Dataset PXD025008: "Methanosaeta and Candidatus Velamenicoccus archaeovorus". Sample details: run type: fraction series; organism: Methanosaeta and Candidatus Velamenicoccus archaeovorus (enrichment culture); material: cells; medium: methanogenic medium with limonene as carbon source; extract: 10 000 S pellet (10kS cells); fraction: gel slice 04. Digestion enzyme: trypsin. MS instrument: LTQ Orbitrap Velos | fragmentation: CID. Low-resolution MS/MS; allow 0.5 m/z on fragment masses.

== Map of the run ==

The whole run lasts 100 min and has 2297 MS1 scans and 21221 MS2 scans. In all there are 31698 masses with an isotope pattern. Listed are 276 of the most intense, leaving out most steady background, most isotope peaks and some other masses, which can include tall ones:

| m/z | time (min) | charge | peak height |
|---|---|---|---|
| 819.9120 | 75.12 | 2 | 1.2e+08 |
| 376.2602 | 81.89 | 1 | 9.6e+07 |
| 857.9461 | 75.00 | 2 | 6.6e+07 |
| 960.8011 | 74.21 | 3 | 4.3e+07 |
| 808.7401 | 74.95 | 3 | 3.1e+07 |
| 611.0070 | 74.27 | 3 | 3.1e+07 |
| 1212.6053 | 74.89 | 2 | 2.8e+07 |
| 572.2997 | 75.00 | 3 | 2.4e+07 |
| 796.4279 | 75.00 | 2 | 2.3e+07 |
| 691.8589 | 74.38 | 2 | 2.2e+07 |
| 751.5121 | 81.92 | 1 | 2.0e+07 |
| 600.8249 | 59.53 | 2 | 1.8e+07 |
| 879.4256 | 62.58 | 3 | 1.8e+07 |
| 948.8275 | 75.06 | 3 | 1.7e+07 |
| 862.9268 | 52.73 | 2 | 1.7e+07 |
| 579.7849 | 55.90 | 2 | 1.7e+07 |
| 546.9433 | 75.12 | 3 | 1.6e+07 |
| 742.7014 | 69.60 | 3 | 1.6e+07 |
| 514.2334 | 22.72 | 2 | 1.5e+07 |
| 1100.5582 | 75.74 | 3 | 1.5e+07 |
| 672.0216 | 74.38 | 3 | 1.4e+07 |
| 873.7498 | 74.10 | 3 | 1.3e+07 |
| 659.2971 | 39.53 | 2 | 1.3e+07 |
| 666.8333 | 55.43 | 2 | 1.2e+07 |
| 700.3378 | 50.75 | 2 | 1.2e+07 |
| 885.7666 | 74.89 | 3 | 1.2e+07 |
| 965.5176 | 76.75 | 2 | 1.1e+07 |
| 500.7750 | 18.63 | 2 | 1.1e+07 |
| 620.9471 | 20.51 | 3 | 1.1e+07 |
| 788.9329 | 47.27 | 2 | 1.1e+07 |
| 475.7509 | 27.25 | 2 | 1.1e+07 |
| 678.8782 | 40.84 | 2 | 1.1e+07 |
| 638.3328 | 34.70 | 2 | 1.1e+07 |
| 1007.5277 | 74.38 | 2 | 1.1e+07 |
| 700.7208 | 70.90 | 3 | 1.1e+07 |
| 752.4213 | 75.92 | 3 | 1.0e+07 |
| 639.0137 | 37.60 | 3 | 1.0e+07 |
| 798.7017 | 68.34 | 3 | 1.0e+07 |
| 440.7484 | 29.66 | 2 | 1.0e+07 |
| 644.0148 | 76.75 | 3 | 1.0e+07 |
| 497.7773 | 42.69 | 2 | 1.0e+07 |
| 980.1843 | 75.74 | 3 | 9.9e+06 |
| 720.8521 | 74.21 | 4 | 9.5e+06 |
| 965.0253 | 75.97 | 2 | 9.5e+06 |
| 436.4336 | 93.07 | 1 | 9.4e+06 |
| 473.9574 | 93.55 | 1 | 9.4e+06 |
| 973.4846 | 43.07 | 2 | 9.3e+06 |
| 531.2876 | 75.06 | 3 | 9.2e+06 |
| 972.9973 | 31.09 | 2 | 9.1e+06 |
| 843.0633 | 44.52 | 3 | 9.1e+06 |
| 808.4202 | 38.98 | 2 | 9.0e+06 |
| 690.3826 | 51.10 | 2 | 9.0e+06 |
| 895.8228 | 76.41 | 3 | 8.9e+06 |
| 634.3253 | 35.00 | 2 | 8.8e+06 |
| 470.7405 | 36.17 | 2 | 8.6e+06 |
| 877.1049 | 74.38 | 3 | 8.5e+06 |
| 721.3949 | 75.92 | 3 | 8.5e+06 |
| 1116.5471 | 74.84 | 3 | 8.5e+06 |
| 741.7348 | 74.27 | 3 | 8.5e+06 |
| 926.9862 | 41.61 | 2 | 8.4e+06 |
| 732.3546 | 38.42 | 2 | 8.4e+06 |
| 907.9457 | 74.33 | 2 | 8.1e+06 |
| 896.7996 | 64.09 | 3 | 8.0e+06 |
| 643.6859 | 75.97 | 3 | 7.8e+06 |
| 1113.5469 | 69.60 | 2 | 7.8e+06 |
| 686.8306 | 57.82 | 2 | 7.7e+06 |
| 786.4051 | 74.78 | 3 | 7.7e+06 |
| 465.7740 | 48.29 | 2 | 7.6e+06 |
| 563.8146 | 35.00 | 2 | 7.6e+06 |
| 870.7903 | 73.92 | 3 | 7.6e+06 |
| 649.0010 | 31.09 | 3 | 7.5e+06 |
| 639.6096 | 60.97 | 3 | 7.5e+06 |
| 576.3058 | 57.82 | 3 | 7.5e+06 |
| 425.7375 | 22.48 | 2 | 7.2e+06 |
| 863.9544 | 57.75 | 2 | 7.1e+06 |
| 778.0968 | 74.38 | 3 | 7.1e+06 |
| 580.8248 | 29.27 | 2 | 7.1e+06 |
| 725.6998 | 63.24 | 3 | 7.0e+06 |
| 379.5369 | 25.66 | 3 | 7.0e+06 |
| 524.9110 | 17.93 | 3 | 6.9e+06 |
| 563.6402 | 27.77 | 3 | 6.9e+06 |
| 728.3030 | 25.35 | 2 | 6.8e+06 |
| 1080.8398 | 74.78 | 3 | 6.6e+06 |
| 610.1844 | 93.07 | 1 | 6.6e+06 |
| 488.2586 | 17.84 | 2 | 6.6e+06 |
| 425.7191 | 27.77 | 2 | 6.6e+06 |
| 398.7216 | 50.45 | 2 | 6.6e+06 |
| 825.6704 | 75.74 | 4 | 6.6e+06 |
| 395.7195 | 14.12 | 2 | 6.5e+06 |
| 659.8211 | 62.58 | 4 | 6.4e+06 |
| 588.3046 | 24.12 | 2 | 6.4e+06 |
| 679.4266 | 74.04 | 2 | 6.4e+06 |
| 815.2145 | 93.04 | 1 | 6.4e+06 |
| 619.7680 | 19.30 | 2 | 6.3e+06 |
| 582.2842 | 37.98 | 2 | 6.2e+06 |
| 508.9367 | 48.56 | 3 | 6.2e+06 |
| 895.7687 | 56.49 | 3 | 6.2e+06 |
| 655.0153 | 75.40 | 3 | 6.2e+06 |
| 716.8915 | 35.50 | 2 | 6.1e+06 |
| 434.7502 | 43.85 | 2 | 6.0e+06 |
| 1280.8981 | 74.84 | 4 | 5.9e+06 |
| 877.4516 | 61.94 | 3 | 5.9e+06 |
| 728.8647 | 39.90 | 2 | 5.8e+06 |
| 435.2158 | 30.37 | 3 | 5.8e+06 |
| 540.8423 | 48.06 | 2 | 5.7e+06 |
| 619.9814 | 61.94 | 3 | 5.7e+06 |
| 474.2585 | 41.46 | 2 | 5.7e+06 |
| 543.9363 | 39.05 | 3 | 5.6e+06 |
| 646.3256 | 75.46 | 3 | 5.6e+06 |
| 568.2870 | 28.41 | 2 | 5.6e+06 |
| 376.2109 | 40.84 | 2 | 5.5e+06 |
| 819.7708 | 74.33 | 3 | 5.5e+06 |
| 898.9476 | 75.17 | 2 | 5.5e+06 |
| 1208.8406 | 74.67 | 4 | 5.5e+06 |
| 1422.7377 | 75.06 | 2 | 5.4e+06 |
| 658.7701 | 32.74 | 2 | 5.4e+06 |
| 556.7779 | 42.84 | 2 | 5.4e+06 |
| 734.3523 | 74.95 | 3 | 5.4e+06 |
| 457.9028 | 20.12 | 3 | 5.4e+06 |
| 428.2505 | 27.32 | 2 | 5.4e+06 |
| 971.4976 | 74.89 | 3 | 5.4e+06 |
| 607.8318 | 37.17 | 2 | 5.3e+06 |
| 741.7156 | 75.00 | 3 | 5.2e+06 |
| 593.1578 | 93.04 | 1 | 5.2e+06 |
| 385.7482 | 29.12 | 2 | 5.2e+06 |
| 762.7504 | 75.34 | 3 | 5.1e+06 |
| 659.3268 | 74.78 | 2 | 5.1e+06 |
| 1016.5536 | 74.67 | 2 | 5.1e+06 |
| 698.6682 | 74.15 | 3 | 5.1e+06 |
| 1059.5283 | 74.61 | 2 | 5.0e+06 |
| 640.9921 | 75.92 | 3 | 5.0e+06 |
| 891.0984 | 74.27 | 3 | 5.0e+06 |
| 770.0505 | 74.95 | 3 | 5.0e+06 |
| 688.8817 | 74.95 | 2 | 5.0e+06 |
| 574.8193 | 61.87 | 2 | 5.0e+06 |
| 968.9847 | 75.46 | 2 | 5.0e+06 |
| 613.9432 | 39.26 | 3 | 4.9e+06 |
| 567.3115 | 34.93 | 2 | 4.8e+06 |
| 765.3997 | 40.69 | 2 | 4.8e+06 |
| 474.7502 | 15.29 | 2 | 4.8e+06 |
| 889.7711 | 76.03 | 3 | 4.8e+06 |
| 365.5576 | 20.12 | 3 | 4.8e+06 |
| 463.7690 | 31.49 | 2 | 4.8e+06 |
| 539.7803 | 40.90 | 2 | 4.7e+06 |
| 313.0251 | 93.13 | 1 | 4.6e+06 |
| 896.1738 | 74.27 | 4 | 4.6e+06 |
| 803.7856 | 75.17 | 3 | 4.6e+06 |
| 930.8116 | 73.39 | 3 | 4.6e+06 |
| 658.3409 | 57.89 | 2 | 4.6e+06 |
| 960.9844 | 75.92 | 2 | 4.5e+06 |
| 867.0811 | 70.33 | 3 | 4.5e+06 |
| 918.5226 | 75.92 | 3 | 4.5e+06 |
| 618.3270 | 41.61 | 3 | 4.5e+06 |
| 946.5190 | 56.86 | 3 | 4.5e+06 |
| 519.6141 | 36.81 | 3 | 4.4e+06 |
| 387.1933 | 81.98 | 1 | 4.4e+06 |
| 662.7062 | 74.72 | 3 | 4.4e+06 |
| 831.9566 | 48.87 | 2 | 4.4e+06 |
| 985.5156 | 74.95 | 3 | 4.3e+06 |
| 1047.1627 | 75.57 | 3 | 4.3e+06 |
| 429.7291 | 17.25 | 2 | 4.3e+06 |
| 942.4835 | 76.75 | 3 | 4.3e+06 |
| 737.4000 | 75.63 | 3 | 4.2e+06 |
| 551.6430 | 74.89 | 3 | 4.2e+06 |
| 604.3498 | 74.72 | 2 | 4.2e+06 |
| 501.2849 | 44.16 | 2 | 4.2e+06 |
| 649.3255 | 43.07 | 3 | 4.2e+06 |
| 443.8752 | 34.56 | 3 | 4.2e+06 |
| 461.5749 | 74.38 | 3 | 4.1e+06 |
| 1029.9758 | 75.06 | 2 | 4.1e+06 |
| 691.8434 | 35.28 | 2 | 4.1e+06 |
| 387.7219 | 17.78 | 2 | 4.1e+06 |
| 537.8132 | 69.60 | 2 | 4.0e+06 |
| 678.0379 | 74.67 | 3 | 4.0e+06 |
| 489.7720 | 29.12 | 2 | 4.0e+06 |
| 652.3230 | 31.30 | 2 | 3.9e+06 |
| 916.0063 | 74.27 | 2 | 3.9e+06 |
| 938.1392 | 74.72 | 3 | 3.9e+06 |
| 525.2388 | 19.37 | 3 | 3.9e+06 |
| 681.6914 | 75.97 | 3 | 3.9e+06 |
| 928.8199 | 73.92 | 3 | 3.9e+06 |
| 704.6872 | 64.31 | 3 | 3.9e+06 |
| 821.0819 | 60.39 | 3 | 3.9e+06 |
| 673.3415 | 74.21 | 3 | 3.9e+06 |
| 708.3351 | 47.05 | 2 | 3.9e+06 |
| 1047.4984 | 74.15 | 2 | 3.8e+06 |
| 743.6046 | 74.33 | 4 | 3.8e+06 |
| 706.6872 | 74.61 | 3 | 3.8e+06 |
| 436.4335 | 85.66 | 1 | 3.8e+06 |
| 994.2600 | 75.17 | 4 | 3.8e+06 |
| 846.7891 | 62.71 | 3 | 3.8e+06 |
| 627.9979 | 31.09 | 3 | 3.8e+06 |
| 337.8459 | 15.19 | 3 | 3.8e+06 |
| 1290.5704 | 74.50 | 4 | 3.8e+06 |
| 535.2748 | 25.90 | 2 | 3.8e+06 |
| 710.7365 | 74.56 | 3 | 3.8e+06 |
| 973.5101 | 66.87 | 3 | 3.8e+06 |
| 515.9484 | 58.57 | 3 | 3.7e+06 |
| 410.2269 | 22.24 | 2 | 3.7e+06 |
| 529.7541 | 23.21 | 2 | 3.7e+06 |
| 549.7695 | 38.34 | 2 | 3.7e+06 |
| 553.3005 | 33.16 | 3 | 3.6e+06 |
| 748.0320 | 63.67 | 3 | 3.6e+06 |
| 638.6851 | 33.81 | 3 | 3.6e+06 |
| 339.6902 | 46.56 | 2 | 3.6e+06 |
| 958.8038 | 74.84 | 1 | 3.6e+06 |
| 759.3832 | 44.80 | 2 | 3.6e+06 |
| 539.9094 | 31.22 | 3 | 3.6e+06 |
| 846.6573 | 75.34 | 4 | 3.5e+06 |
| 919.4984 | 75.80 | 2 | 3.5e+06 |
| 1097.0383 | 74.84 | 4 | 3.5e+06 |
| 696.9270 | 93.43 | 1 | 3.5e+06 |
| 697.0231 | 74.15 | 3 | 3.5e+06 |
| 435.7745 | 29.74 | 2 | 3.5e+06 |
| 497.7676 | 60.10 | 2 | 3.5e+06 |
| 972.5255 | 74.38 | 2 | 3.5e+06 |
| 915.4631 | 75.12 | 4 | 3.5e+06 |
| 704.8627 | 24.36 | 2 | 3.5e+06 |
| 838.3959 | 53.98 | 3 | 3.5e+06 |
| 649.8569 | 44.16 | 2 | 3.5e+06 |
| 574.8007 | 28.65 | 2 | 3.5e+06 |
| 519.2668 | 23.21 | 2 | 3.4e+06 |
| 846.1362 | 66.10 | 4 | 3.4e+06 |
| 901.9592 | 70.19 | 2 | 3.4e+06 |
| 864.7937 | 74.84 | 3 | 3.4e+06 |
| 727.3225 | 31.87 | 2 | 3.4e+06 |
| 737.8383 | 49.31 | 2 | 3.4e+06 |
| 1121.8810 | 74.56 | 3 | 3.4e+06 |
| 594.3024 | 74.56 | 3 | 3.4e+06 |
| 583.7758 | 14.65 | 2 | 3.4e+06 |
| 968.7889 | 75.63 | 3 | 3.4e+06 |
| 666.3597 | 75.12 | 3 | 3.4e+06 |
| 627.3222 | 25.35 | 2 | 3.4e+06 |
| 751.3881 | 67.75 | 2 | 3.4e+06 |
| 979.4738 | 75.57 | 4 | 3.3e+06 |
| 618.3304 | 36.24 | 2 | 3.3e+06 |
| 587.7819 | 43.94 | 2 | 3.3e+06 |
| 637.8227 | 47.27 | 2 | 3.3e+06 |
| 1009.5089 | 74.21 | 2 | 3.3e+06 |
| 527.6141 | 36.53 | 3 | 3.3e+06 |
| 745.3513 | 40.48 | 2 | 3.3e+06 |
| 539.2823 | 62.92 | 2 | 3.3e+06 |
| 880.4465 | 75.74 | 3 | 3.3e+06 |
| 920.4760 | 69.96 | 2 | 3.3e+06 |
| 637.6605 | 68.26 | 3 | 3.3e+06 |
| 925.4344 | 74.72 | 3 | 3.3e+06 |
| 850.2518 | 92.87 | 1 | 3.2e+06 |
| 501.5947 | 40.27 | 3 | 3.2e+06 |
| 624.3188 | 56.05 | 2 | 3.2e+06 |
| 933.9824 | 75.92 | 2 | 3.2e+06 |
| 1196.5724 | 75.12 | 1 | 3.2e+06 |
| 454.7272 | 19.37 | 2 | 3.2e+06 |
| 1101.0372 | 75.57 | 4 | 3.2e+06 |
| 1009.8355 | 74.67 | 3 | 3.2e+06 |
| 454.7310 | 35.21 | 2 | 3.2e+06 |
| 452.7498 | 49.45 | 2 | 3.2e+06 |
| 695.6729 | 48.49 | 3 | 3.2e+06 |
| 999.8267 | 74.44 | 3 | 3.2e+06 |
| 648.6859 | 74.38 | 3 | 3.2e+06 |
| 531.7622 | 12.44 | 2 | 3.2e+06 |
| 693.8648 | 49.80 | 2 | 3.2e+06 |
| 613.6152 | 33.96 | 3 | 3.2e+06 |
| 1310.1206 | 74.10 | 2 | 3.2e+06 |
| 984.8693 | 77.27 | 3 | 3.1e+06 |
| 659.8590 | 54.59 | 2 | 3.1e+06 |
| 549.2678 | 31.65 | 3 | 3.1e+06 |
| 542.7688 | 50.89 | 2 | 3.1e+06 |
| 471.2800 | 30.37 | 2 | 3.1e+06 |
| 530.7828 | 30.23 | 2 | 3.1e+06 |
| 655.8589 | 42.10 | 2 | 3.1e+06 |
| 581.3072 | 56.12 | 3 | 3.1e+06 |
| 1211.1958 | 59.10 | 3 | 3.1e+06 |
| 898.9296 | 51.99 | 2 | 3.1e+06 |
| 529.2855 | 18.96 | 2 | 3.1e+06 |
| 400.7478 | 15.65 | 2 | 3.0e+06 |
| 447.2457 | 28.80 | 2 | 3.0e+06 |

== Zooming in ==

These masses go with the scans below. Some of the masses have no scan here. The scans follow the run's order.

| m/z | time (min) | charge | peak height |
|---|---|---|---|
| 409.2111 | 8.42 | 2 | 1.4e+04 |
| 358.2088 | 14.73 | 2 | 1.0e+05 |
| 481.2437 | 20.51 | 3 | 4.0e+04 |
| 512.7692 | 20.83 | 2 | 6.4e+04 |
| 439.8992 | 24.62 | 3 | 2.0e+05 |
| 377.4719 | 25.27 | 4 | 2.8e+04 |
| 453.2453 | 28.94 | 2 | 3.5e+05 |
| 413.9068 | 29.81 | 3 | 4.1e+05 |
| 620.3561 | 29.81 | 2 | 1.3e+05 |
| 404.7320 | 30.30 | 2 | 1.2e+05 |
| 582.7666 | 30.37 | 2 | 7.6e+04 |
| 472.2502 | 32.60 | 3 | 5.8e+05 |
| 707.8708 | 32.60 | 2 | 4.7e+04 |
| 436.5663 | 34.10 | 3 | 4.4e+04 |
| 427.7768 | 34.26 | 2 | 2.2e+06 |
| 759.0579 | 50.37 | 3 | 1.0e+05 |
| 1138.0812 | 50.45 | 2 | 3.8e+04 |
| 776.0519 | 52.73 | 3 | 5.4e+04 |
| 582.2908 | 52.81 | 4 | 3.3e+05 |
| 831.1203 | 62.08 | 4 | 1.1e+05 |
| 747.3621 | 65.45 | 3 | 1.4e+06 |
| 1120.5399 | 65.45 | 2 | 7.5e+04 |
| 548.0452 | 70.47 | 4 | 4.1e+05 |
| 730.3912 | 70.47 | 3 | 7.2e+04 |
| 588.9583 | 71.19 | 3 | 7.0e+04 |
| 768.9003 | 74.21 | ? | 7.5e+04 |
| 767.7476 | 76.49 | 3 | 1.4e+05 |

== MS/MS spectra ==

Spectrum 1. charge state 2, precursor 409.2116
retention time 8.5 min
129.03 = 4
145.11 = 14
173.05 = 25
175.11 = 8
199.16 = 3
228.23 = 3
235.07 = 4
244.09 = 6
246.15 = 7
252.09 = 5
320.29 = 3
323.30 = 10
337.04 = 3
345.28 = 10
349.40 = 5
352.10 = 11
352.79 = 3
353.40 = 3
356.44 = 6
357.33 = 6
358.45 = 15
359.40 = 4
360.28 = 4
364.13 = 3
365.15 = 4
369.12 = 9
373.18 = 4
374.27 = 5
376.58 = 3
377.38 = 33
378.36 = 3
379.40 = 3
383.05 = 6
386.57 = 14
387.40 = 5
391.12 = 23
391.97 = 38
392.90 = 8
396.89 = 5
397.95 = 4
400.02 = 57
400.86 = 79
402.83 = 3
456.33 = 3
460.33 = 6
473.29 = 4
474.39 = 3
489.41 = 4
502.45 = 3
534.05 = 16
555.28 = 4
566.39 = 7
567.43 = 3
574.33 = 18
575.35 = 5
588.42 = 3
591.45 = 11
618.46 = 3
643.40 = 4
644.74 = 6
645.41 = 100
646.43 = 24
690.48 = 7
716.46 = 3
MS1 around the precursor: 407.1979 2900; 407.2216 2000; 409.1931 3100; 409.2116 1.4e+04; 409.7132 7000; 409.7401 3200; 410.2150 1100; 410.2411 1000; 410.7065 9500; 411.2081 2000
Putative peptide: TAANDVAR (firm)
Annotated peaks:
- y1, 175.11
- y2, 246.15
- y3, 345.28
- y4, 460.33
- y5, 574.33
- y6, 645.41
- y6²⁺, 323.30
- y7, 716.46
- b2, 173.05
- b3, 244.09
- b5, 473.29
- b7, 643.40
- y2-H2O, 228.23
- b6-NH3, 555.28
- a2, 145.11
- p-H2O²⁺, 400.02
- y5+i, 575.35
- y6+i, 646.43

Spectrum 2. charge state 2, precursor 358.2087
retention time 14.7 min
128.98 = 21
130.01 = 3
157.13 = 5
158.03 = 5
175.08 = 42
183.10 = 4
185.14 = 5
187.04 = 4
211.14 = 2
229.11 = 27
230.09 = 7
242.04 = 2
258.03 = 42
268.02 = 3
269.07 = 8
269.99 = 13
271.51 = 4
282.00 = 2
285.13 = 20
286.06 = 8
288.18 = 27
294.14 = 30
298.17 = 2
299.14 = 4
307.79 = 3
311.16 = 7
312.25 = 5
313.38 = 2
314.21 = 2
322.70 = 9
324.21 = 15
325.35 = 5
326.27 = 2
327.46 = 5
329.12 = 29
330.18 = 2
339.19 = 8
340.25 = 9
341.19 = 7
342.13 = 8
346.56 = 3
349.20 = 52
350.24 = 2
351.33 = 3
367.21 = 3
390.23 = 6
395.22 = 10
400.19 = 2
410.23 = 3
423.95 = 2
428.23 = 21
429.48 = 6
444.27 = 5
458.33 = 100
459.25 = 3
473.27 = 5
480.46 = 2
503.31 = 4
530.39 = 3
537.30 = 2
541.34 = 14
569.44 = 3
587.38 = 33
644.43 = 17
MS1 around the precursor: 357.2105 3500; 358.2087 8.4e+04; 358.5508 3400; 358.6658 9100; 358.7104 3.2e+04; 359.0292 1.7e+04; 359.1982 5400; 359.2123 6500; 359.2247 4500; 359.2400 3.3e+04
Putative peptide: AGEVAIR (fair)
Annotated peaks:
- y1, 175.08
- y2, 288.18
- y4, 458.33
- y5, 587.38
- y5²⁺, 294.14
- y6, 644.43
- y6²⁺, 322.70
- b2, 128.98
- b3, 258.03
- b5, 428.23
- b6, 541.34
- y1-H2O, 157.13
- y5-H2O, 569.44
- b4-H2O, 339.19
- b5-H2O, 410.23
- p-H2O²⁺, 349.20
- y4+i, 459.25

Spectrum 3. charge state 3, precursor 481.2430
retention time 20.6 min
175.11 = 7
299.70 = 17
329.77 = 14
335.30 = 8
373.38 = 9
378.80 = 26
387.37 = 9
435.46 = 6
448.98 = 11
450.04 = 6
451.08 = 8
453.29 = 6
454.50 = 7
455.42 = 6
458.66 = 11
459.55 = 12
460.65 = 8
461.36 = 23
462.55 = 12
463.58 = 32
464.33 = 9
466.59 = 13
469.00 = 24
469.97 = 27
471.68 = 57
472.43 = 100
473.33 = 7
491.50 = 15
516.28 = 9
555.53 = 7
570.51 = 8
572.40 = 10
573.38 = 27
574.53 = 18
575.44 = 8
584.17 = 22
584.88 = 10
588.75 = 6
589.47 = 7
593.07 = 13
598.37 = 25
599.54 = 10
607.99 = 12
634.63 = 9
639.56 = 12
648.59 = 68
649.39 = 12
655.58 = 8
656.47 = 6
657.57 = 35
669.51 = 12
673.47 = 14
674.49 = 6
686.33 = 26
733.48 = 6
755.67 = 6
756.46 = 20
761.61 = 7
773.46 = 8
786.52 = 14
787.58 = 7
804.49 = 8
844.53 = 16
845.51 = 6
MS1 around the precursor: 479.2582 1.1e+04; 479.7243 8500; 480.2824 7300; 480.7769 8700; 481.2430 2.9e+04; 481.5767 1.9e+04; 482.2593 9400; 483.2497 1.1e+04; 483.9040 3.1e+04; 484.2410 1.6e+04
Putative peptide: TREEGLSAHWQK (firm)
Annotated peaks:
- y3, 461.36
- y4, 598.37
- y5, 669.51
- y6, 756.46
- y7²⁺, 435.46
- y8²⁺, 463.58
- y10²⁺, 593.07
- b4, 516.28
- b5, 573.38
- b7, 773.46
- b8, 844.53
- b9²⁺, 491.50
- b11²⁺, 648.59
- b11-H2O²⁺, 639.56
- b3 or b7²⁺, 387.37
- y4+i, 599.54
- b8+i, 845.51

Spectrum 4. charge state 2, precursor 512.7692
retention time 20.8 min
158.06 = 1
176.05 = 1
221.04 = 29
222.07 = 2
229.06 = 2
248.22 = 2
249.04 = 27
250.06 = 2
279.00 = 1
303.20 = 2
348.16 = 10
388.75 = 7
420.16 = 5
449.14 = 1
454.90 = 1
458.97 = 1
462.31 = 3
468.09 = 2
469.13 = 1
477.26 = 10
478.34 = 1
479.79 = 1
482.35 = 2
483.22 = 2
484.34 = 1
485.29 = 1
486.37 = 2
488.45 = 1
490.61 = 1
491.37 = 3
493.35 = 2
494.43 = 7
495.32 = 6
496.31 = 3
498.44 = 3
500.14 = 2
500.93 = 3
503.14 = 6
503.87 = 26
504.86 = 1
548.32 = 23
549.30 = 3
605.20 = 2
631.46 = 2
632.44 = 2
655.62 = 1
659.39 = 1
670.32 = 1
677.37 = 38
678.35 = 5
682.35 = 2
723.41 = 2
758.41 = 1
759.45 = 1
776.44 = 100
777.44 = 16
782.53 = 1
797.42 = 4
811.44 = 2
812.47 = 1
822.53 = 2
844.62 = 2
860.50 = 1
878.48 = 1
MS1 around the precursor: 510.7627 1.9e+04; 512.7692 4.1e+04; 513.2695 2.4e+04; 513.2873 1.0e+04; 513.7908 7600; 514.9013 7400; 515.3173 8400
Putative peptide: TFVEGATATK (firm)
Annotated peaks:
- y2, 248.22
- y4, 420.16
- y5, 491.37
- y6, 548.32
- y7, 677.37
- y8, 776.44
- y8²⁺, 388.75
- y9²⁺, 462.31
- b2, 249.04
- b3, 348.16
- b4, 477.26
- b6, 605.20
- b8, 777.44
- a2, 221.04
- p-H2O²⁺, 503.87
- b4+i, 478.34
- y6+i, 549.30

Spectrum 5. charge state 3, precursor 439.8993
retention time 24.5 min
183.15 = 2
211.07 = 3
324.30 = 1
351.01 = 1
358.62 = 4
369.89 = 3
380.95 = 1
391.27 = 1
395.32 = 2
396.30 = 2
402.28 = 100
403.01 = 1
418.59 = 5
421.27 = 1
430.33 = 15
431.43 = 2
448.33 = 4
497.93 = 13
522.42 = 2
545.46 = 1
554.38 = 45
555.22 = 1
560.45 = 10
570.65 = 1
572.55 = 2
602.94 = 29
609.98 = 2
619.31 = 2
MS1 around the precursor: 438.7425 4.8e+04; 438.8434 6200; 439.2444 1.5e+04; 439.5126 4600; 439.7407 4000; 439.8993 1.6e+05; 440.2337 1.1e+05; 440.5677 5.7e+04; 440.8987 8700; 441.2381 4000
Putative peptide: LPLVNKDM(+15.99)TDR (firm)
Annotated peaks:
- y7²⁺, 448.33
- y8²⁺, 497.93
- y9²⁺, 554.38
- y9³⁺, 369.89
- y10²⁺, 602.94
- y10³⁺, 402.28
- b2, 211.07
- b10²⁺, 572.55

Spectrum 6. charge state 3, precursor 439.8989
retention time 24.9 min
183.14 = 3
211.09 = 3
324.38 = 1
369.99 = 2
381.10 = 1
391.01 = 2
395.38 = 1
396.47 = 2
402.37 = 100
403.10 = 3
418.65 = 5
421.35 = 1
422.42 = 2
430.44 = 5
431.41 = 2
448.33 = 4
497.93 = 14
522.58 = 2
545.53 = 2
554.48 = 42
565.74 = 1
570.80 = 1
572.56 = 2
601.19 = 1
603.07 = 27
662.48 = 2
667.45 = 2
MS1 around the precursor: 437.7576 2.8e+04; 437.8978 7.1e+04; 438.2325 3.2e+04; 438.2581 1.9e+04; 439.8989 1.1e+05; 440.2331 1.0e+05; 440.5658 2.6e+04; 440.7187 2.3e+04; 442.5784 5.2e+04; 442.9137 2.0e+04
Same precursor as scan 5 and at about the same time. The peaks in common include scan 5's b2, y7²⁺, y8²⁺, y9²⁺, y9³⁺, y10²⁺ and y10³⁺.
Putative peptide: LPLVNKDM(+15.99)TDR (firm)
Annotated peaks:
- y7²⁺, 448.33
- y8²⁺, 497.93
- y9²⁺, 554.48
- y9³⁺, 369.99
- y10²⁺, 603.07
- y10³⁺, 402.37
- b2, 211.09
- a2, 183.14

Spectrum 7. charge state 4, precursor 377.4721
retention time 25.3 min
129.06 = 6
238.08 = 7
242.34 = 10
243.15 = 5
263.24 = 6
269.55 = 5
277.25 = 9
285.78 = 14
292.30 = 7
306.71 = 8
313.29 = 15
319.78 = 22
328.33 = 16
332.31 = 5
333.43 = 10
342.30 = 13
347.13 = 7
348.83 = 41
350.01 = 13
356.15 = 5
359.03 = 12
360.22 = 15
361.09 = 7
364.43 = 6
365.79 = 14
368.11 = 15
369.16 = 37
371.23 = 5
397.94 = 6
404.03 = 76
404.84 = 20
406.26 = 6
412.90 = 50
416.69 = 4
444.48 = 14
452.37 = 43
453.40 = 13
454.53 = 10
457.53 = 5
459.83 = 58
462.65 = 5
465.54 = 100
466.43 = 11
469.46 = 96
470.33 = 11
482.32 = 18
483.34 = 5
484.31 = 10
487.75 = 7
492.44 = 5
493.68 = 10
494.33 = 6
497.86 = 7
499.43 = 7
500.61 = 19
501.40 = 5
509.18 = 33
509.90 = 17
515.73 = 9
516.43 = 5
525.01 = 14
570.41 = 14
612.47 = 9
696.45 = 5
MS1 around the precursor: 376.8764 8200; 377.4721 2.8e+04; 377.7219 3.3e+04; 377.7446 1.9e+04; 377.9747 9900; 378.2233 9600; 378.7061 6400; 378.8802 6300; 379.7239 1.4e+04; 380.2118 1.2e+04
Putative peptide: LKEAQIQLVHAEK (firm)
Annotated peaks:
- y3, 347.13
- y4, 484.31
- y6, 696.45
- y6²⁺, 348.83
- y7²⁺, 412.90
- y8²⁺, 469.46
- y12³⁺, 465.54
- b3, 371.23
- b5, 570.41
- b5²⁺, 285.78
- b6²⁺, 342.30
- b7²⁺, 406.26
- y1-H2O, 129.06
- b6-H2O²⁺, 333.43

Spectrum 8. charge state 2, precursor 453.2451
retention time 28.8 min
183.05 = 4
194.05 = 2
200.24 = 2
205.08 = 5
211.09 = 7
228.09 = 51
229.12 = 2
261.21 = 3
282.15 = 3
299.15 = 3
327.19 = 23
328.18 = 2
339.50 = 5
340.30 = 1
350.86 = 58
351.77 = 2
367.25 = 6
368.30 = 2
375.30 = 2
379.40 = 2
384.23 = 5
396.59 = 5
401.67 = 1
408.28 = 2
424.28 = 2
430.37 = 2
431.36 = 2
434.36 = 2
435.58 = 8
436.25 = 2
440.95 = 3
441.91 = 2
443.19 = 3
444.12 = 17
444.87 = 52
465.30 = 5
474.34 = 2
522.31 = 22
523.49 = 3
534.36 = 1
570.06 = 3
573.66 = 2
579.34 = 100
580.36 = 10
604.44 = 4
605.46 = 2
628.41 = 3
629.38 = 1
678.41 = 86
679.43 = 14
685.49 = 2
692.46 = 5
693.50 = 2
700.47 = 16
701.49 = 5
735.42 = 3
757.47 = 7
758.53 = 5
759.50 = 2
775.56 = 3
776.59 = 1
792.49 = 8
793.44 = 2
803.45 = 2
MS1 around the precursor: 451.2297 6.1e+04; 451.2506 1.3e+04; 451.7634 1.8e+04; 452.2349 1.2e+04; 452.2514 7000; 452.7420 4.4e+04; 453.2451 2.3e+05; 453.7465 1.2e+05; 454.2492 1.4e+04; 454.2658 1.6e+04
Putative peptide: LNVGGGFGGK (firm)
Annotated peaks:
- y3, 261.21
- y4, 408.28
- y5, 465.30
- y6, 522.31
- y7, 579.34
- y8, 678.41
- y9, 792.49
- b2, 228.09
- b3, 327.19
- b4, 384.23
- b2-NH3, 211.09
- b4-NH3, 367.25
- b7-NH3, 628.41
- p-H2O²⁺, 444.12
- b4-NH3+i, 368.30
- y6+i, 523.49
- y7+i, 580.36
- b7-NH3+i, 629.38
- y8+i, 679.43
- y9+i, 793.44

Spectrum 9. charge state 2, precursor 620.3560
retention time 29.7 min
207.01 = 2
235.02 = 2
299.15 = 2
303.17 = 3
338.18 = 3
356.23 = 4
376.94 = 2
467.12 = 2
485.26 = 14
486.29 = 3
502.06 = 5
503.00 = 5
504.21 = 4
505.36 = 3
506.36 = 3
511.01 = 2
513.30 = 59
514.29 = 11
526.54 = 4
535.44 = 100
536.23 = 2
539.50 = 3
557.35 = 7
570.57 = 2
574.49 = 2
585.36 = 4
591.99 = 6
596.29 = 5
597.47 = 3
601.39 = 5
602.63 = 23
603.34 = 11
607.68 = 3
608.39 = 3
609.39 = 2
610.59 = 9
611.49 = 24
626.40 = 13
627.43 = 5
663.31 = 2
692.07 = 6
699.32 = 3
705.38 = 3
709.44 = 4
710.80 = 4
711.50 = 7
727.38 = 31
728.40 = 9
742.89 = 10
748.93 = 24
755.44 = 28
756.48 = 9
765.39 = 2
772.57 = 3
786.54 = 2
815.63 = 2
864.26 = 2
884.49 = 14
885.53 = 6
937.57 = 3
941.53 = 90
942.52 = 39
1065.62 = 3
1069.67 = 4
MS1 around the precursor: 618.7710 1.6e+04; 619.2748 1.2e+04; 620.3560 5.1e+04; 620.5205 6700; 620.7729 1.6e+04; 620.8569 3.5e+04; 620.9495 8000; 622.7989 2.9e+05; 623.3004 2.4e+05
Putative peptide: GLKGEEIPLGAR (firm)
Annotated peaks:
- y3, 303.17
- y5, 513.30
- y6, 626.40
- y7, 755.44
- y8, 884.49
- y9, 941.53
- y10, 1069.67
- y10²⁺, 535.44
- y11²⁺, 591.99
- b3, 299.15
- b4, 356.23
- b5, 485.26
- b7, 727.38
- b9, 937.57
- b11, 1065.62
- y6-H2O, 608.39
- b4-H2O, 338.18
- b6-H2O, 596.29
- b7-H2O, 709.44
- p-H2O²⁺, 611.49
- b5+i, 486.29
- y5+i, 514.29
- y6+i, 627.43
- b7+i, 728.40
- y7+i, 756.48
- y8+i, 885.53
- y9+i, 942.52

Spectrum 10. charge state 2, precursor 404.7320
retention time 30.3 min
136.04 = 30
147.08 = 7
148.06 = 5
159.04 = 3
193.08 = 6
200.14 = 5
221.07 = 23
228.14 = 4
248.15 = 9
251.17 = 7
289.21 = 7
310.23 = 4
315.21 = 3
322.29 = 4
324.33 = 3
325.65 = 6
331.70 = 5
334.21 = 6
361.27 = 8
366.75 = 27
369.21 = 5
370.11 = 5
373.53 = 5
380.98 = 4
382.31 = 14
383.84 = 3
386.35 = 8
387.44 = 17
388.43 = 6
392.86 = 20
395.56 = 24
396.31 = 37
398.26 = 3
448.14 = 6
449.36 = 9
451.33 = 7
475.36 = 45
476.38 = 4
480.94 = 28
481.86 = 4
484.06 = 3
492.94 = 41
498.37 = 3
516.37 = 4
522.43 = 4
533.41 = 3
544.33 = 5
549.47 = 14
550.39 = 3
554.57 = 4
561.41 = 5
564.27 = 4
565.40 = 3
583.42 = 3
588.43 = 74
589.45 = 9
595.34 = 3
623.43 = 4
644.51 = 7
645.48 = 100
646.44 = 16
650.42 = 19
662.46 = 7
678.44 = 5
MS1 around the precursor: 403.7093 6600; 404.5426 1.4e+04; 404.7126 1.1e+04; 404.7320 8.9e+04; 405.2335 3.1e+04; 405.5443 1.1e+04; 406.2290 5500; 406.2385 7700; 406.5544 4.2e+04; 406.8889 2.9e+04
Putative peptide: YGINLTK (firm)
Annotated peaks:
- y1, 147.08
- y2, 248.15
- y3, 361.27
- y4, 475.36
- y5, 588.43
- y6, 645.48
- b2, 221.07
- b3, 334.21
- b5, 561.41
- b6, 662.46
- b5-NH3, 544.33
- a2, 193.08
- y4+i, 476.38
- y5+i, 589.45
- y6+i, 646.44

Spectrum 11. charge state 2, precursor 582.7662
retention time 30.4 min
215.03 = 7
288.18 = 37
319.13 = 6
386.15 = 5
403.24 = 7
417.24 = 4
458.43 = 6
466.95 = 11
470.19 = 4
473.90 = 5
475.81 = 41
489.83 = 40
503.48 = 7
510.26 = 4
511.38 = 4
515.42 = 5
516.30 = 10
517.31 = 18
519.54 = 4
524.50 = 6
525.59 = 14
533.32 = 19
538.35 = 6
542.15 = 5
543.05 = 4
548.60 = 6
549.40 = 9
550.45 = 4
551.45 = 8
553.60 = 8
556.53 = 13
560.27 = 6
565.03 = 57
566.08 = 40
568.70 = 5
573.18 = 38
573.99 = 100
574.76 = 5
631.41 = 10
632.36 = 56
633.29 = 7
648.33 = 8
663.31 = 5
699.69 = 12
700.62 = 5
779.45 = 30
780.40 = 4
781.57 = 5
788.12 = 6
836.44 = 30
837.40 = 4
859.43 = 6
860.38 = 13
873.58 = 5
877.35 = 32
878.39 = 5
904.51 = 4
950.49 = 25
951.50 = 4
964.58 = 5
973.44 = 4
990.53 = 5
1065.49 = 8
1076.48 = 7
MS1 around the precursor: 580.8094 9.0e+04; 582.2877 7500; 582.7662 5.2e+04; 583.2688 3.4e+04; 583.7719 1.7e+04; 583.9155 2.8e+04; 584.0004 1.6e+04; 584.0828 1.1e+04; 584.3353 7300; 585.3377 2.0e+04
Putative peptide: VDNGFDNDIR (firm)
Annotated peaks:
- y2, 288.18
- y3, 403.24
- y4, 517.31
- y5, 632.36
- y6, 779.45
- y7, 836.44
- y8, 950.49
- y8²⁺, 475.81
- y9, 1065.49
- b2, 215.03
- b5, 533.32
- b6, 648.33
- b8, 877.35
- b9, 990.53
- y8-H2O²⁺, 466.95
- b5-NH3, 516.30
- b6-NH3, 631.41
- b8-H2O, 859.43
- b8-NH3, 860.38
- b9-NH3, 973.44
- p-H2O²⁺, 573.99
- y5+i, 633.29
- y6+i, 780.40
- y7+i, 837.40
- b8+i, 878.39
- y8+i, 951.50

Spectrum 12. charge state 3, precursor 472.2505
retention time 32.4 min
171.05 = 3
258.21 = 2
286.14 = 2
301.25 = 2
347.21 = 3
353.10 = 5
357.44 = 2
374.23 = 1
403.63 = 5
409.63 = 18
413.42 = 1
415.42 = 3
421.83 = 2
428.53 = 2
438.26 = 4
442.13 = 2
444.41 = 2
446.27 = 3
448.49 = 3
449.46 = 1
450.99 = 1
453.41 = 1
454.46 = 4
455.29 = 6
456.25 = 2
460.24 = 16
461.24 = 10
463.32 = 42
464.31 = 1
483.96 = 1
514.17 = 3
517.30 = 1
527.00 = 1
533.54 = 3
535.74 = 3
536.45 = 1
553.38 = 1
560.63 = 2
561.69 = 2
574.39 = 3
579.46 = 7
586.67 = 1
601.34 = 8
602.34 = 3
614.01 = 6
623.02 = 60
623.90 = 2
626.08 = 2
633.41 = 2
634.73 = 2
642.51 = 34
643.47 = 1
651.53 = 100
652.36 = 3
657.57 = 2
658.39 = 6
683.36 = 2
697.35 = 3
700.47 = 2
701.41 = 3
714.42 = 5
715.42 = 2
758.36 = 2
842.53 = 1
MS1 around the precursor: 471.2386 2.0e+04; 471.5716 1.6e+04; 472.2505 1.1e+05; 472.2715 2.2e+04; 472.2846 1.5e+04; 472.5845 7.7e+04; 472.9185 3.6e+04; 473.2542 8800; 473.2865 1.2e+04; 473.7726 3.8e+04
Putative peptide: IGSSEVQISVMHK (firm)
Annotated peaks:
- y4, 514.17
- y5, 601.34
- y6, 714.42
- y7²⁺, 421.83
- y9²⁺, 535.74
- y10²⁺, 579.46
- y11²⁺, 623.02
- y12²⁺, 651.53
- b2, 171.05
- b3, 258.21
- b7, 701.41
- y11-H2O³⁺, 409.63
- y12-H2O²⁺, 642.51
- b7-H2O, 683.36
- y5+i, 602.34
- y6+i, 715.42

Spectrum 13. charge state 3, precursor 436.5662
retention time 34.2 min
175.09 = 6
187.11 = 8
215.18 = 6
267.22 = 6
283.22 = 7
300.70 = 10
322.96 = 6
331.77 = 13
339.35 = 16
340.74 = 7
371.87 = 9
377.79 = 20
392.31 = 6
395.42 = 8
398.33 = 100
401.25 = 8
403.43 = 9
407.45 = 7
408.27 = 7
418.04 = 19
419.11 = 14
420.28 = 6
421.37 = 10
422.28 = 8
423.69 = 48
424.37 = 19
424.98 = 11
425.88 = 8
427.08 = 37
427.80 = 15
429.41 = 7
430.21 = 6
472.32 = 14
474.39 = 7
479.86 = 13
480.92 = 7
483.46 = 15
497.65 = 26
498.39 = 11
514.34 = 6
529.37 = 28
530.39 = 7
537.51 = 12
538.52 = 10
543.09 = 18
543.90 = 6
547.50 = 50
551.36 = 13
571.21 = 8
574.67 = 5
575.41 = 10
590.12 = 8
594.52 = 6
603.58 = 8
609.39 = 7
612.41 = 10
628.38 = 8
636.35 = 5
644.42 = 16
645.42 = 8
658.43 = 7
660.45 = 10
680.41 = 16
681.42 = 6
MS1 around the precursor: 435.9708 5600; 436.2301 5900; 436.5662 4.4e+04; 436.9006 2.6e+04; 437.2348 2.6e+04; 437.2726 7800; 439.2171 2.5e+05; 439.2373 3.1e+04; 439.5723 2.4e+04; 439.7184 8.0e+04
Putative peptide: DVKDAVEEFKK (firm)
Annotated peaks:
- y4, 551.36
- y5, 680.41
- y5²⁺, 340.74
- y8²⁺, 483.46
- y9²⁺, 547.50
- y10³⁺, 398.33
- b2, 215.18
- b5, 529.37
- b6, 628.38
- a2, 187.11
- b5+i, 530.39
- y5+i, 681.42

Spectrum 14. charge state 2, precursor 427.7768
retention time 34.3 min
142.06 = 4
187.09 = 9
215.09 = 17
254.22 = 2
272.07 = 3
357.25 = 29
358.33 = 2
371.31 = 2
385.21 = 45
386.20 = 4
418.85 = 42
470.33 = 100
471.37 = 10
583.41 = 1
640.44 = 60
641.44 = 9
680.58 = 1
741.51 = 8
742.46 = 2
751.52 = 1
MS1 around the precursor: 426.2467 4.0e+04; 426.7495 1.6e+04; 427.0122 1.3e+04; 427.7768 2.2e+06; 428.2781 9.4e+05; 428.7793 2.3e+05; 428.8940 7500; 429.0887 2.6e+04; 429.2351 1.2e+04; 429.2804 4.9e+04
Putative peptide: ITGIPVVR (firm)
Annotated peaks:
- y4, 470.33
- y5, 583.41
- y6, 640.44
- y7, 741.51
- b2, 215.09
- b3, 272.07
- b4, 385.21
- b3-H2O, 254.22
- a2, 187.09
- a4, 357.25
- p-H2O²⁺, 418.85
- b4+i, 386.20
- y4+i, 471.37
- y6+i, 641.44
- y7+i, 742.46

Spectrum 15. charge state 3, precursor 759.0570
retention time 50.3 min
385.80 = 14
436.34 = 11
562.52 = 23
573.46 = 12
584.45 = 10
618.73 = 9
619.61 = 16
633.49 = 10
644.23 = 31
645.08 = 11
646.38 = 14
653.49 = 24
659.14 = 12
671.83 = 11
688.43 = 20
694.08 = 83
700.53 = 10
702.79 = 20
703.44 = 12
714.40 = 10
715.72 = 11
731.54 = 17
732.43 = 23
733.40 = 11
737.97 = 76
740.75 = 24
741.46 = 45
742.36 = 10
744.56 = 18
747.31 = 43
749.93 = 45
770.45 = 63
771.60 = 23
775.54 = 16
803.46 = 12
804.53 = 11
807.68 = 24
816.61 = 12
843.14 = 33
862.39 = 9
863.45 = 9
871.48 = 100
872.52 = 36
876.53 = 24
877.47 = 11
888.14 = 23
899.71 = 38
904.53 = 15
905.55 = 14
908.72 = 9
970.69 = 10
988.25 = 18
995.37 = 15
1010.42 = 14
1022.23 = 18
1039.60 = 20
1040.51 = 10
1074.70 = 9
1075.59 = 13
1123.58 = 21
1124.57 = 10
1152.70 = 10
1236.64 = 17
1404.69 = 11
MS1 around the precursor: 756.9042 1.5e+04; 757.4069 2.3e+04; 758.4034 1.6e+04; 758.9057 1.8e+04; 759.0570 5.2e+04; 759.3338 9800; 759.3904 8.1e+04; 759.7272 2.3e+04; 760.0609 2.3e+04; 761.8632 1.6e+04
Putative peptide: LTSSAIADPYANTVTPIADGAAR (good)
Annotated peaks:
- y8, 770.45
- y8²⁺, 385.80
- y9, 871.48
- y9²⁺, 436.34
- y10, 970.69
- y16²⁺, 816.61
- y18²⁺, 908.72
- b6, 573.46
- b7, 644.23
- b13²⁺, 653.49
- b14, 1404.69
- b14²⁺, 702.79
- y15-H2O²⁺, 749.93
- y17-H2O²⁺, 843.14
- y18-H2O²⁺, 899.71
- b8-H2O, 741.46
- b14-H2O²⁺, 694.08
- b15-H2O²⁺, 744.56
- b7+i, 645.08
- b8-H2O+i, 742.36
- y8+i, 771.60
- y9+i, 872.52

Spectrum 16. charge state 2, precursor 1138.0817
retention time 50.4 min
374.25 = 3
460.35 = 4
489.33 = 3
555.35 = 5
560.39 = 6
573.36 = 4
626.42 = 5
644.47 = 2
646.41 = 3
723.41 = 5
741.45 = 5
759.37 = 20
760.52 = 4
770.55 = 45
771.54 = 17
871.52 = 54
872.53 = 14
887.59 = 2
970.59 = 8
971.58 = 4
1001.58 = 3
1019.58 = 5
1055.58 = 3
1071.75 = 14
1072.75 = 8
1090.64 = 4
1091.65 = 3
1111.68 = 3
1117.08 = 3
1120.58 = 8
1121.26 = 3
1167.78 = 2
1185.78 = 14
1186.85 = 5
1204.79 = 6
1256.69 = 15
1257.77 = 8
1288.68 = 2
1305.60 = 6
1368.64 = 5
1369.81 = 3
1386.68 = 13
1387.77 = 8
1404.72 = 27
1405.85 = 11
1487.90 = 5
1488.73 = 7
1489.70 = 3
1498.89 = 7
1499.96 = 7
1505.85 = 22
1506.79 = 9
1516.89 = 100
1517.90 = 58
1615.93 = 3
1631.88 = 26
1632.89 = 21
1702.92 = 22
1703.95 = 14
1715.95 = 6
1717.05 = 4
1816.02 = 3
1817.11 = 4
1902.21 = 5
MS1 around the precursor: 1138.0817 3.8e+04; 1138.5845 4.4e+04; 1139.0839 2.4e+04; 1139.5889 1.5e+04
The same neutral mass as scan 15, at another charge and at about the same time. The peaks in common include that scan's b6, b7, b14, y8, y9 and y10.
Putative peptide: LTSSAIADPYANTVTPIADGAAR (firm)
Annotated peaks:
- y4, 374.25
- y5, 489.33
- y6, 560.39
- y8, 770.55
- y9, 871.52
- y10, 970.59
- y11, 1071.75
- y12, 1185.78
- y13, 1256.69
- y15, 1516.89
- y16, 1631.88
- y17, 1702.92
- y18, 1816.02
- b5, 460.35
- b6, 573.36
- b7, 644.47
- b8, 759.37
- b10, 1019.58
- b11, 1090.64
- b12, 1204.79
- b13, 1305.60
- b14, 1404.72
- b15, 1505.85
- b17, 1715.95
- y12-H2O, 1167.78
- y15-H2O, 1498.89
- b6-H2O, 555.35
- b7-H2O, 626.42
- b8-H2O, 741.45
- b10-H2O, 1001.58
- b13-NH3, 1288.68
- b14-H2O, 1386.68
- b15-H2O, 1487.90
- b15-NH3, 1488.73
- b8+i, 760.52
- y8+i, 771.54
- y9+i, 872.53
- y10+i, 971.58
- y11+i, 1072.75
- b11+i, 1091.65
- y12+i, 1186.85
- y13+i, 1257.77
- b14+i, 1405.85
- b15-NH3+i, 1489.70
- y15-H2O+i, 1499.96
- b15+i, 1506.79
- y15+i, 1517.90
- y16+i, 1632.89
- y17+i, 1703.95
- b17+i, 1717.05
- y18+i, 1817.11

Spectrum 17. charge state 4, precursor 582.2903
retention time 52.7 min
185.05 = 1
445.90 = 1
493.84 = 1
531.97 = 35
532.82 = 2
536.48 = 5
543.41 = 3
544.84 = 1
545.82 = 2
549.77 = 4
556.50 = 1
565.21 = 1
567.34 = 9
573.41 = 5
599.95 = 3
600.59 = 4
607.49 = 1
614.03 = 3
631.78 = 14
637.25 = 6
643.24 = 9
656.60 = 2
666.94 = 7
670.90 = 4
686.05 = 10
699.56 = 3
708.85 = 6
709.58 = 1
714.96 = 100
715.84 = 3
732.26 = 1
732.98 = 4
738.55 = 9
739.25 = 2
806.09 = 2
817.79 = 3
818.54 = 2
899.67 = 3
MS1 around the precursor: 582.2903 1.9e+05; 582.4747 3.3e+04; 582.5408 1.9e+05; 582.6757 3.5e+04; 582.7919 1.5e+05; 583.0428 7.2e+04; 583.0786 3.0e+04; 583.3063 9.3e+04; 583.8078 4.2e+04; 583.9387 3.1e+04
Putative peptide: LASGAEYGLEHIVSSNLGDHTR (firm)
Annotated peaks:
- y10²⁺, 543.41
- y13²⁺, 732.98
- y15²⁺, 817.79
- y15³⁺, 545.82
- y17³⁺, 643.24
- y18³⁺, 666.94
- y19³⁺, 686.05
- y21³⁺, 738.55
- b13²⁺, 670.90
- y5-H2O, 567.34

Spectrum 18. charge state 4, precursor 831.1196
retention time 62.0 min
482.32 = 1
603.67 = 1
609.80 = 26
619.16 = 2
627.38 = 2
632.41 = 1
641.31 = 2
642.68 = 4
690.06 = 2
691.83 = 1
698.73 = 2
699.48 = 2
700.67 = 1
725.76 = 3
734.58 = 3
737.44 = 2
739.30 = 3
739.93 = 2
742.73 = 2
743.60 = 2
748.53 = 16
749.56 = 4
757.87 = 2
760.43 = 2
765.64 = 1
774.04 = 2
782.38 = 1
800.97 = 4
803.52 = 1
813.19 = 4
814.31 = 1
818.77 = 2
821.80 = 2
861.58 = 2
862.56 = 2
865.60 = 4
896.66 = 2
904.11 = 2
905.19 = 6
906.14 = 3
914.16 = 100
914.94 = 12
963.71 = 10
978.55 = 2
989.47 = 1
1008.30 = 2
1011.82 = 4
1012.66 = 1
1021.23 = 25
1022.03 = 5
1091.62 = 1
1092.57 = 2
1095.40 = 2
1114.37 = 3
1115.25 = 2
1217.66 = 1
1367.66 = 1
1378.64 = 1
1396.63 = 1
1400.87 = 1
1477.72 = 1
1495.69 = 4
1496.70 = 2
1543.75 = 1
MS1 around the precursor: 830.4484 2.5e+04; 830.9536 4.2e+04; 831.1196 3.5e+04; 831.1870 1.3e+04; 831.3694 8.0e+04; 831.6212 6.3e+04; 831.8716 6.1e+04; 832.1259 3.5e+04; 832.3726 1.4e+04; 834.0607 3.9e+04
Putative peptide: EKELDYDDSWDVPESISYSSAYTEIDHK (good)
Annotated peaks:
- y14²⁺, 800.97
- y15²⁺, 865.60
- y16²⁺, 914.16
- y16³⁺, 609.80
- y17²⁺, 963.71
- y18²⁺, 1021.23
- y19²⁺, 1114.37
- b9, 1095.40
- b11²⁺, 698.73
- b12²⁺, 748.53

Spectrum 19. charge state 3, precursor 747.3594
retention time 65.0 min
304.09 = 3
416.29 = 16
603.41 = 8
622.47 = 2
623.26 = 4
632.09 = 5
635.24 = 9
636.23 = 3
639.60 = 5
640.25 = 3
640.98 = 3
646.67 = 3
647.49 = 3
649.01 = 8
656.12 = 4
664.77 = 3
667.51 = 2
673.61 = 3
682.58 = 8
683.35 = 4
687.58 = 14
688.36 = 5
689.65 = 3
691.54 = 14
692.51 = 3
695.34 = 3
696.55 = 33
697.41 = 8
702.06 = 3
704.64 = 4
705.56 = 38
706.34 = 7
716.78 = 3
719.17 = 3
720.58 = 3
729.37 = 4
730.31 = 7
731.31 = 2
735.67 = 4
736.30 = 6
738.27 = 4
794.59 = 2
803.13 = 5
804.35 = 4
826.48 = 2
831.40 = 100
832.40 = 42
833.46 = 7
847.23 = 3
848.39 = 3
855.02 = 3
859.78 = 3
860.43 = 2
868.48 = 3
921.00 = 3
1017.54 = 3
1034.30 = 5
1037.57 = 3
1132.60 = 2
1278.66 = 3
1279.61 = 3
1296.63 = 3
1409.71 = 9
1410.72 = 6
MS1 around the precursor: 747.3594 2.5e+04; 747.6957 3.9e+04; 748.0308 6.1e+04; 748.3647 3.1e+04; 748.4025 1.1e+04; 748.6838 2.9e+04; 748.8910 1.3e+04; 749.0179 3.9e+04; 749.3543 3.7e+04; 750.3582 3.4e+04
Putative peptide: NKDITFELFDSVPVSEDER (firm)
Annotated peaks:
- y2, 304.09
- y5, 635.24
- y7, 831.40
- y7²⁺, 416.29
- y9, 1017.54
- y10, 1132.60
- y11²⁺, 640.25
- b7, 848.39
- b12, 1409.71
- b12²⁺, 705.56
- b10-H2O²⁺, 603.41
- a6, 691.54
- b12-H2O²⁺ or y12²⁺, 696.55
- y5+i, 636.23
- y7+i, 832.40
- b12+i, 1410.72

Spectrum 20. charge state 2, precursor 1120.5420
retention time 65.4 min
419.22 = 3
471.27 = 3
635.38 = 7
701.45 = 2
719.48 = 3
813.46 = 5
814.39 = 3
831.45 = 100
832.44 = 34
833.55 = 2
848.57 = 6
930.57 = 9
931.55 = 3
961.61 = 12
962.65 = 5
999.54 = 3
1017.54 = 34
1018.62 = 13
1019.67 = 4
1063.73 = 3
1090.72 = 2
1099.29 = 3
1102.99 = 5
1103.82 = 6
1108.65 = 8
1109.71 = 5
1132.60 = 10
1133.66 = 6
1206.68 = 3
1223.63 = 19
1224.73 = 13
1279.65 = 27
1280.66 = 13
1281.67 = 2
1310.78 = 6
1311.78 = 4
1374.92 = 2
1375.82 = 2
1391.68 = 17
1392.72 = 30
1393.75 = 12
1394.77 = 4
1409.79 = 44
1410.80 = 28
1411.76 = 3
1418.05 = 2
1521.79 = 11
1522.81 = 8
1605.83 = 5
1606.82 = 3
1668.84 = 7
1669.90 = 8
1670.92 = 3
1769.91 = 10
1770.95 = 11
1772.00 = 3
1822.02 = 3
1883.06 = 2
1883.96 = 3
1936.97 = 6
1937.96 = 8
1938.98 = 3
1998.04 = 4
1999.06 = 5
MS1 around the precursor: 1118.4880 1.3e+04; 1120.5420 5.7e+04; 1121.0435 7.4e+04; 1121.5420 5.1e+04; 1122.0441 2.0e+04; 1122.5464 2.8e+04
Same neutral mass as scan 19, in a different charge state and at about the same time. Shared peaks include that scan's b7, b12, y5, y7, y9 and y10.
Putative peptide: NKDITFELFDSVPVSEDER (firm)
Annotated peaks:
- y3, 419.22
- y5, 635.38
- y7, 831.45
- y8, 930.57
- y9, 1017.54
- y10, 1132.60
- y11, 1279.65
- y12, 1392.72
- y13, 1521.79
- y14, 1668.84
- y15, 1769.91
- y16, 1883.06
- y17, 1998.04
- y18²⁺, 1063.73
- b4, 471.27
- b6, 719.48
- b7, 848.57
- b8, 961.61
- b9, 1108.65
- b10, 1223.63
- b11, 1310.78
- b12, 1409.79
- b14, 1605.83
- b16, 1822.02
- b17, 1936.97
- y7-H2O, 813.46
- y12-NH3, 1375.82
- b6-H2O, 701.45
- b9-H2O, 1090.72
- b10-NH3, 1206.68
- b12-H2O, 1391.68
- y7+i, 832.44
- y8+i, 931.55
- b8+i, 962.65
- y9+i, 1018.62
- b9+i, 1109.71
- y10+i, 1133.66
- b10+i, 1224.73
- y11+i, 1280.66
- b11+i, 1311.78
- y12+i, 1393.75
- b12+i, 1410.80
- y13+i, 1522.81
- b14+i, 1606.82
- y14+i, 1669.90
- y15+i, 1770.95
- y16+i, 1883.96
- b17+i, 1937.96
- y17+i, 1999.06

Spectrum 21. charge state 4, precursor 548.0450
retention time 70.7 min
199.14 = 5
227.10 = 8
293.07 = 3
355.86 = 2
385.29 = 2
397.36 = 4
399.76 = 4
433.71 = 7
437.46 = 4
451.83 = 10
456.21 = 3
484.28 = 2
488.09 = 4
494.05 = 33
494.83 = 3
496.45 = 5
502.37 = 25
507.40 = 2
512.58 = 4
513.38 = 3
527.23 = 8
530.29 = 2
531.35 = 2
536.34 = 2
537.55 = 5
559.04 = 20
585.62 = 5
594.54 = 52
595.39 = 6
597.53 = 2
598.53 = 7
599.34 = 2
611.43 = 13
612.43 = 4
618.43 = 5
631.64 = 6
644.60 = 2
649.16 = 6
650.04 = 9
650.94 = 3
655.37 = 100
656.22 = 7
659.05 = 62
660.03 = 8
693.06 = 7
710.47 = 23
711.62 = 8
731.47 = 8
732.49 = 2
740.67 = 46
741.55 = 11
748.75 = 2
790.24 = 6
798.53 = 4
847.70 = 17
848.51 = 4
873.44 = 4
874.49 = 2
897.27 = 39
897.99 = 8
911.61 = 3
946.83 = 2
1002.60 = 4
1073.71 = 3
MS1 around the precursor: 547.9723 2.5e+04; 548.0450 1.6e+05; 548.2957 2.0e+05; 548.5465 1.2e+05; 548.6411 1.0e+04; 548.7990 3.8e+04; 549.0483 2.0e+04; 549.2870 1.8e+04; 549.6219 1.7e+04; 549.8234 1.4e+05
Putative peptide: IIAVVDVYEALTSDRPYHK (firm)
Annotated peaks:
- y7²⁺, 451.83
- y9²⁺, 559.04
- y10²⁺, 594.54
- y11²⁺, 659.05
- y12²⁺, 740.67
- y12³⁺, 494.05
- y14²⁺, 847.70
- y15²⁺, 897.27
- y17³⁺, 655.37
- b2, 227.10
- b4, 397.36
- b5, 496.45
- b6, 611.43
- b7, 710.47
- b8, 873.44
- b9, 1002.60
- b10, 1073.71
- y11-H2O²⁺, 650.04
- b6+i, 612.43
- b7+i, 711.62
- b8+i, 874.49

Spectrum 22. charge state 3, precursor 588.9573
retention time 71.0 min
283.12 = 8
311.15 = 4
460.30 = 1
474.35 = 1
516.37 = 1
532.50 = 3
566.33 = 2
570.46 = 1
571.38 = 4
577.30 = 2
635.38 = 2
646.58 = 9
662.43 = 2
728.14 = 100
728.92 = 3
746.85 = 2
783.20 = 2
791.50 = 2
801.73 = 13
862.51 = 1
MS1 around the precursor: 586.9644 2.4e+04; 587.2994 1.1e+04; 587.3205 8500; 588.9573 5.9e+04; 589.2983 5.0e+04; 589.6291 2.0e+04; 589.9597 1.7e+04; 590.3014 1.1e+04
Putative peptide: YFYDLFVLEDRER (good)
Annotated peaks:
- y8²⁺, 532.50
- y10²⁺, 646.58
- y11²⁺, 728.14
- y12²⁺, 801.73
- b2, 311.15
- b4-H2O, 571.38
- a2, 283.12

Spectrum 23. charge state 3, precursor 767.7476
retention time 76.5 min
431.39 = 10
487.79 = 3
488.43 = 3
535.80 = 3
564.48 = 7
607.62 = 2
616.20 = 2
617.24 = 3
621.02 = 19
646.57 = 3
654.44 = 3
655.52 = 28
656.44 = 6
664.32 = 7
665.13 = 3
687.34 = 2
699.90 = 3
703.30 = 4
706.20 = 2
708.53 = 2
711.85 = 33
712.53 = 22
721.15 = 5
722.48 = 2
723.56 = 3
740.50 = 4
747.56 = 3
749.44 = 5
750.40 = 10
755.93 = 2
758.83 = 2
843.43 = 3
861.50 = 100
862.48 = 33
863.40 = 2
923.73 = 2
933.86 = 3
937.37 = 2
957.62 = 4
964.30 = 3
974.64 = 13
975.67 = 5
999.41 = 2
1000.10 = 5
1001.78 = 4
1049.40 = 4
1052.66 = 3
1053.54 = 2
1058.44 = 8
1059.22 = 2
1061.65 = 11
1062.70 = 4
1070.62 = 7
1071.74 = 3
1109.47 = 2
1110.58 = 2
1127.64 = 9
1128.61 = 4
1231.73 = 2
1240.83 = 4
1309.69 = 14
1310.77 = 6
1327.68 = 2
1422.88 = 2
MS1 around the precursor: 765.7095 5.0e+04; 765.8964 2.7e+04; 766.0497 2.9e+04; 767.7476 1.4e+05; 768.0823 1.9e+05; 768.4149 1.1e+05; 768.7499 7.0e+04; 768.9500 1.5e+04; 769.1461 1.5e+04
Putative peptide: SVIENLTEAIGLSLPFELAER (firm)
Annotated peaks:
- y4, 488.43
- y7, 861.50
- y7²⁺, 431.39
- y8, 974.64
- y8²⁺, 487.79
- y9, 1061.65
- y11, 1231.73
- y13²⁺, 708.53
- y18²⁺, 1001.78
- y19²⁺, 1058.44
- b10, 1070.62
- b11, 1127.64
- b11²⁺, 564.48
- b12, 1240.83
- b12²⁺, 621.02
- b13, 1327.68
- b14²⁺, 721.15
- b10-H2O, 1052.66
- b11-NH3, 1110.58
- b13-H2O, 1309.69
- b13-H2O²⁺, 655.52
- b14-H2O, 1422.88
- b14-H2O²⁺, 711.85
- y7+i, 862.48
- y8+i, 975.67
- b10-H2O+i, 1053.54
- y9+i, 1062.70
- b10+i, 1071.74
- b11+i, 1128.61

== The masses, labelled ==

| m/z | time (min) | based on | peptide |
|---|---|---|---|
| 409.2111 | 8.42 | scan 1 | TAANDVAR |
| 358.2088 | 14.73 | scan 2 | AGEVAIR (uncertain) |
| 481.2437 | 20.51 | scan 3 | TREEGLSAHWQK |
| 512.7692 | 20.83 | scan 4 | TFVEGATATK |
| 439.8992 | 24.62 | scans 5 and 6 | LPLVNKDM(+15.99)TDR |
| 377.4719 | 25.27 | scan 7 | LKEAQIQLVHAEK |
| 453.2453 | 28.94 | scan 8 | LNVGGGFGGK |
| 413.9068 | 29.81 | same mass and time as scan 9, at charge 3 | GLKGEEIPLGAR |
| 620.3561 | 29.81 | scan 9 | GLKGEEIPLGAR |
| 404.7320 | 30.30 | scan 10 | YGINLTK |
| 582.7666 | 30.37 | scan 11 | VDNGFDNDIR |
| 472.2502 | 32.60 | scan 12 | IGSSEVQISVMHK |
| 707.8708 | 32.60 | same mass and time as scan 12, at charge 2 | IGSSEVQISVMHK |
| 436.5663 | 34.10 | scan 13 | DVKDAVEEFKK |
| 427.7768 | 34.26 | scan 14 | ITGIPVVR |
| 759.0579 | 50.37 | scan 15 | LTSSAIADPYANTVTPIADGAAR |
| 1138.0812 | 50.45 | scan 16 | LTSSAIADPYANTVTPIADGAAR |
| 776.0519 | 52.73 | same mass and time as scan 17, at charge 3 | LASGAEYGLEHIVSSNLGDHTR |
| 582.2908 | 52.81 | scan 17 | LASGAEYGLEHIVSSNLGDHTR |
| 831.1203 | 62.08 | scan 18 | EKELDYDDSWDVPESISYSSAYTEIDHK |
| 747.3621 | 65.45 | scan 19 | NKDITFELFDSVPVSEDER |
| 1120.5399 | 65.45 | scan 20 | NKDITFELFDSVPVSEDER |
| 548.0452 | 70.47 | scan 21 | IIAVVDVYEALTSDRPYHK |
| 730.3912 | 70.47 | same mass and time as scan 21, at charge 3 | IIAVVDVYEALTSDRPYHK |
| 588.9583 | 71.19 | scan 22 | YFYDLFVLEDRER |
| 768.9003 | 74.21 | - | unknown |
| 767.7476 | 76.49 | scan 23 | SVIENLTEAIGLSLPFELAER |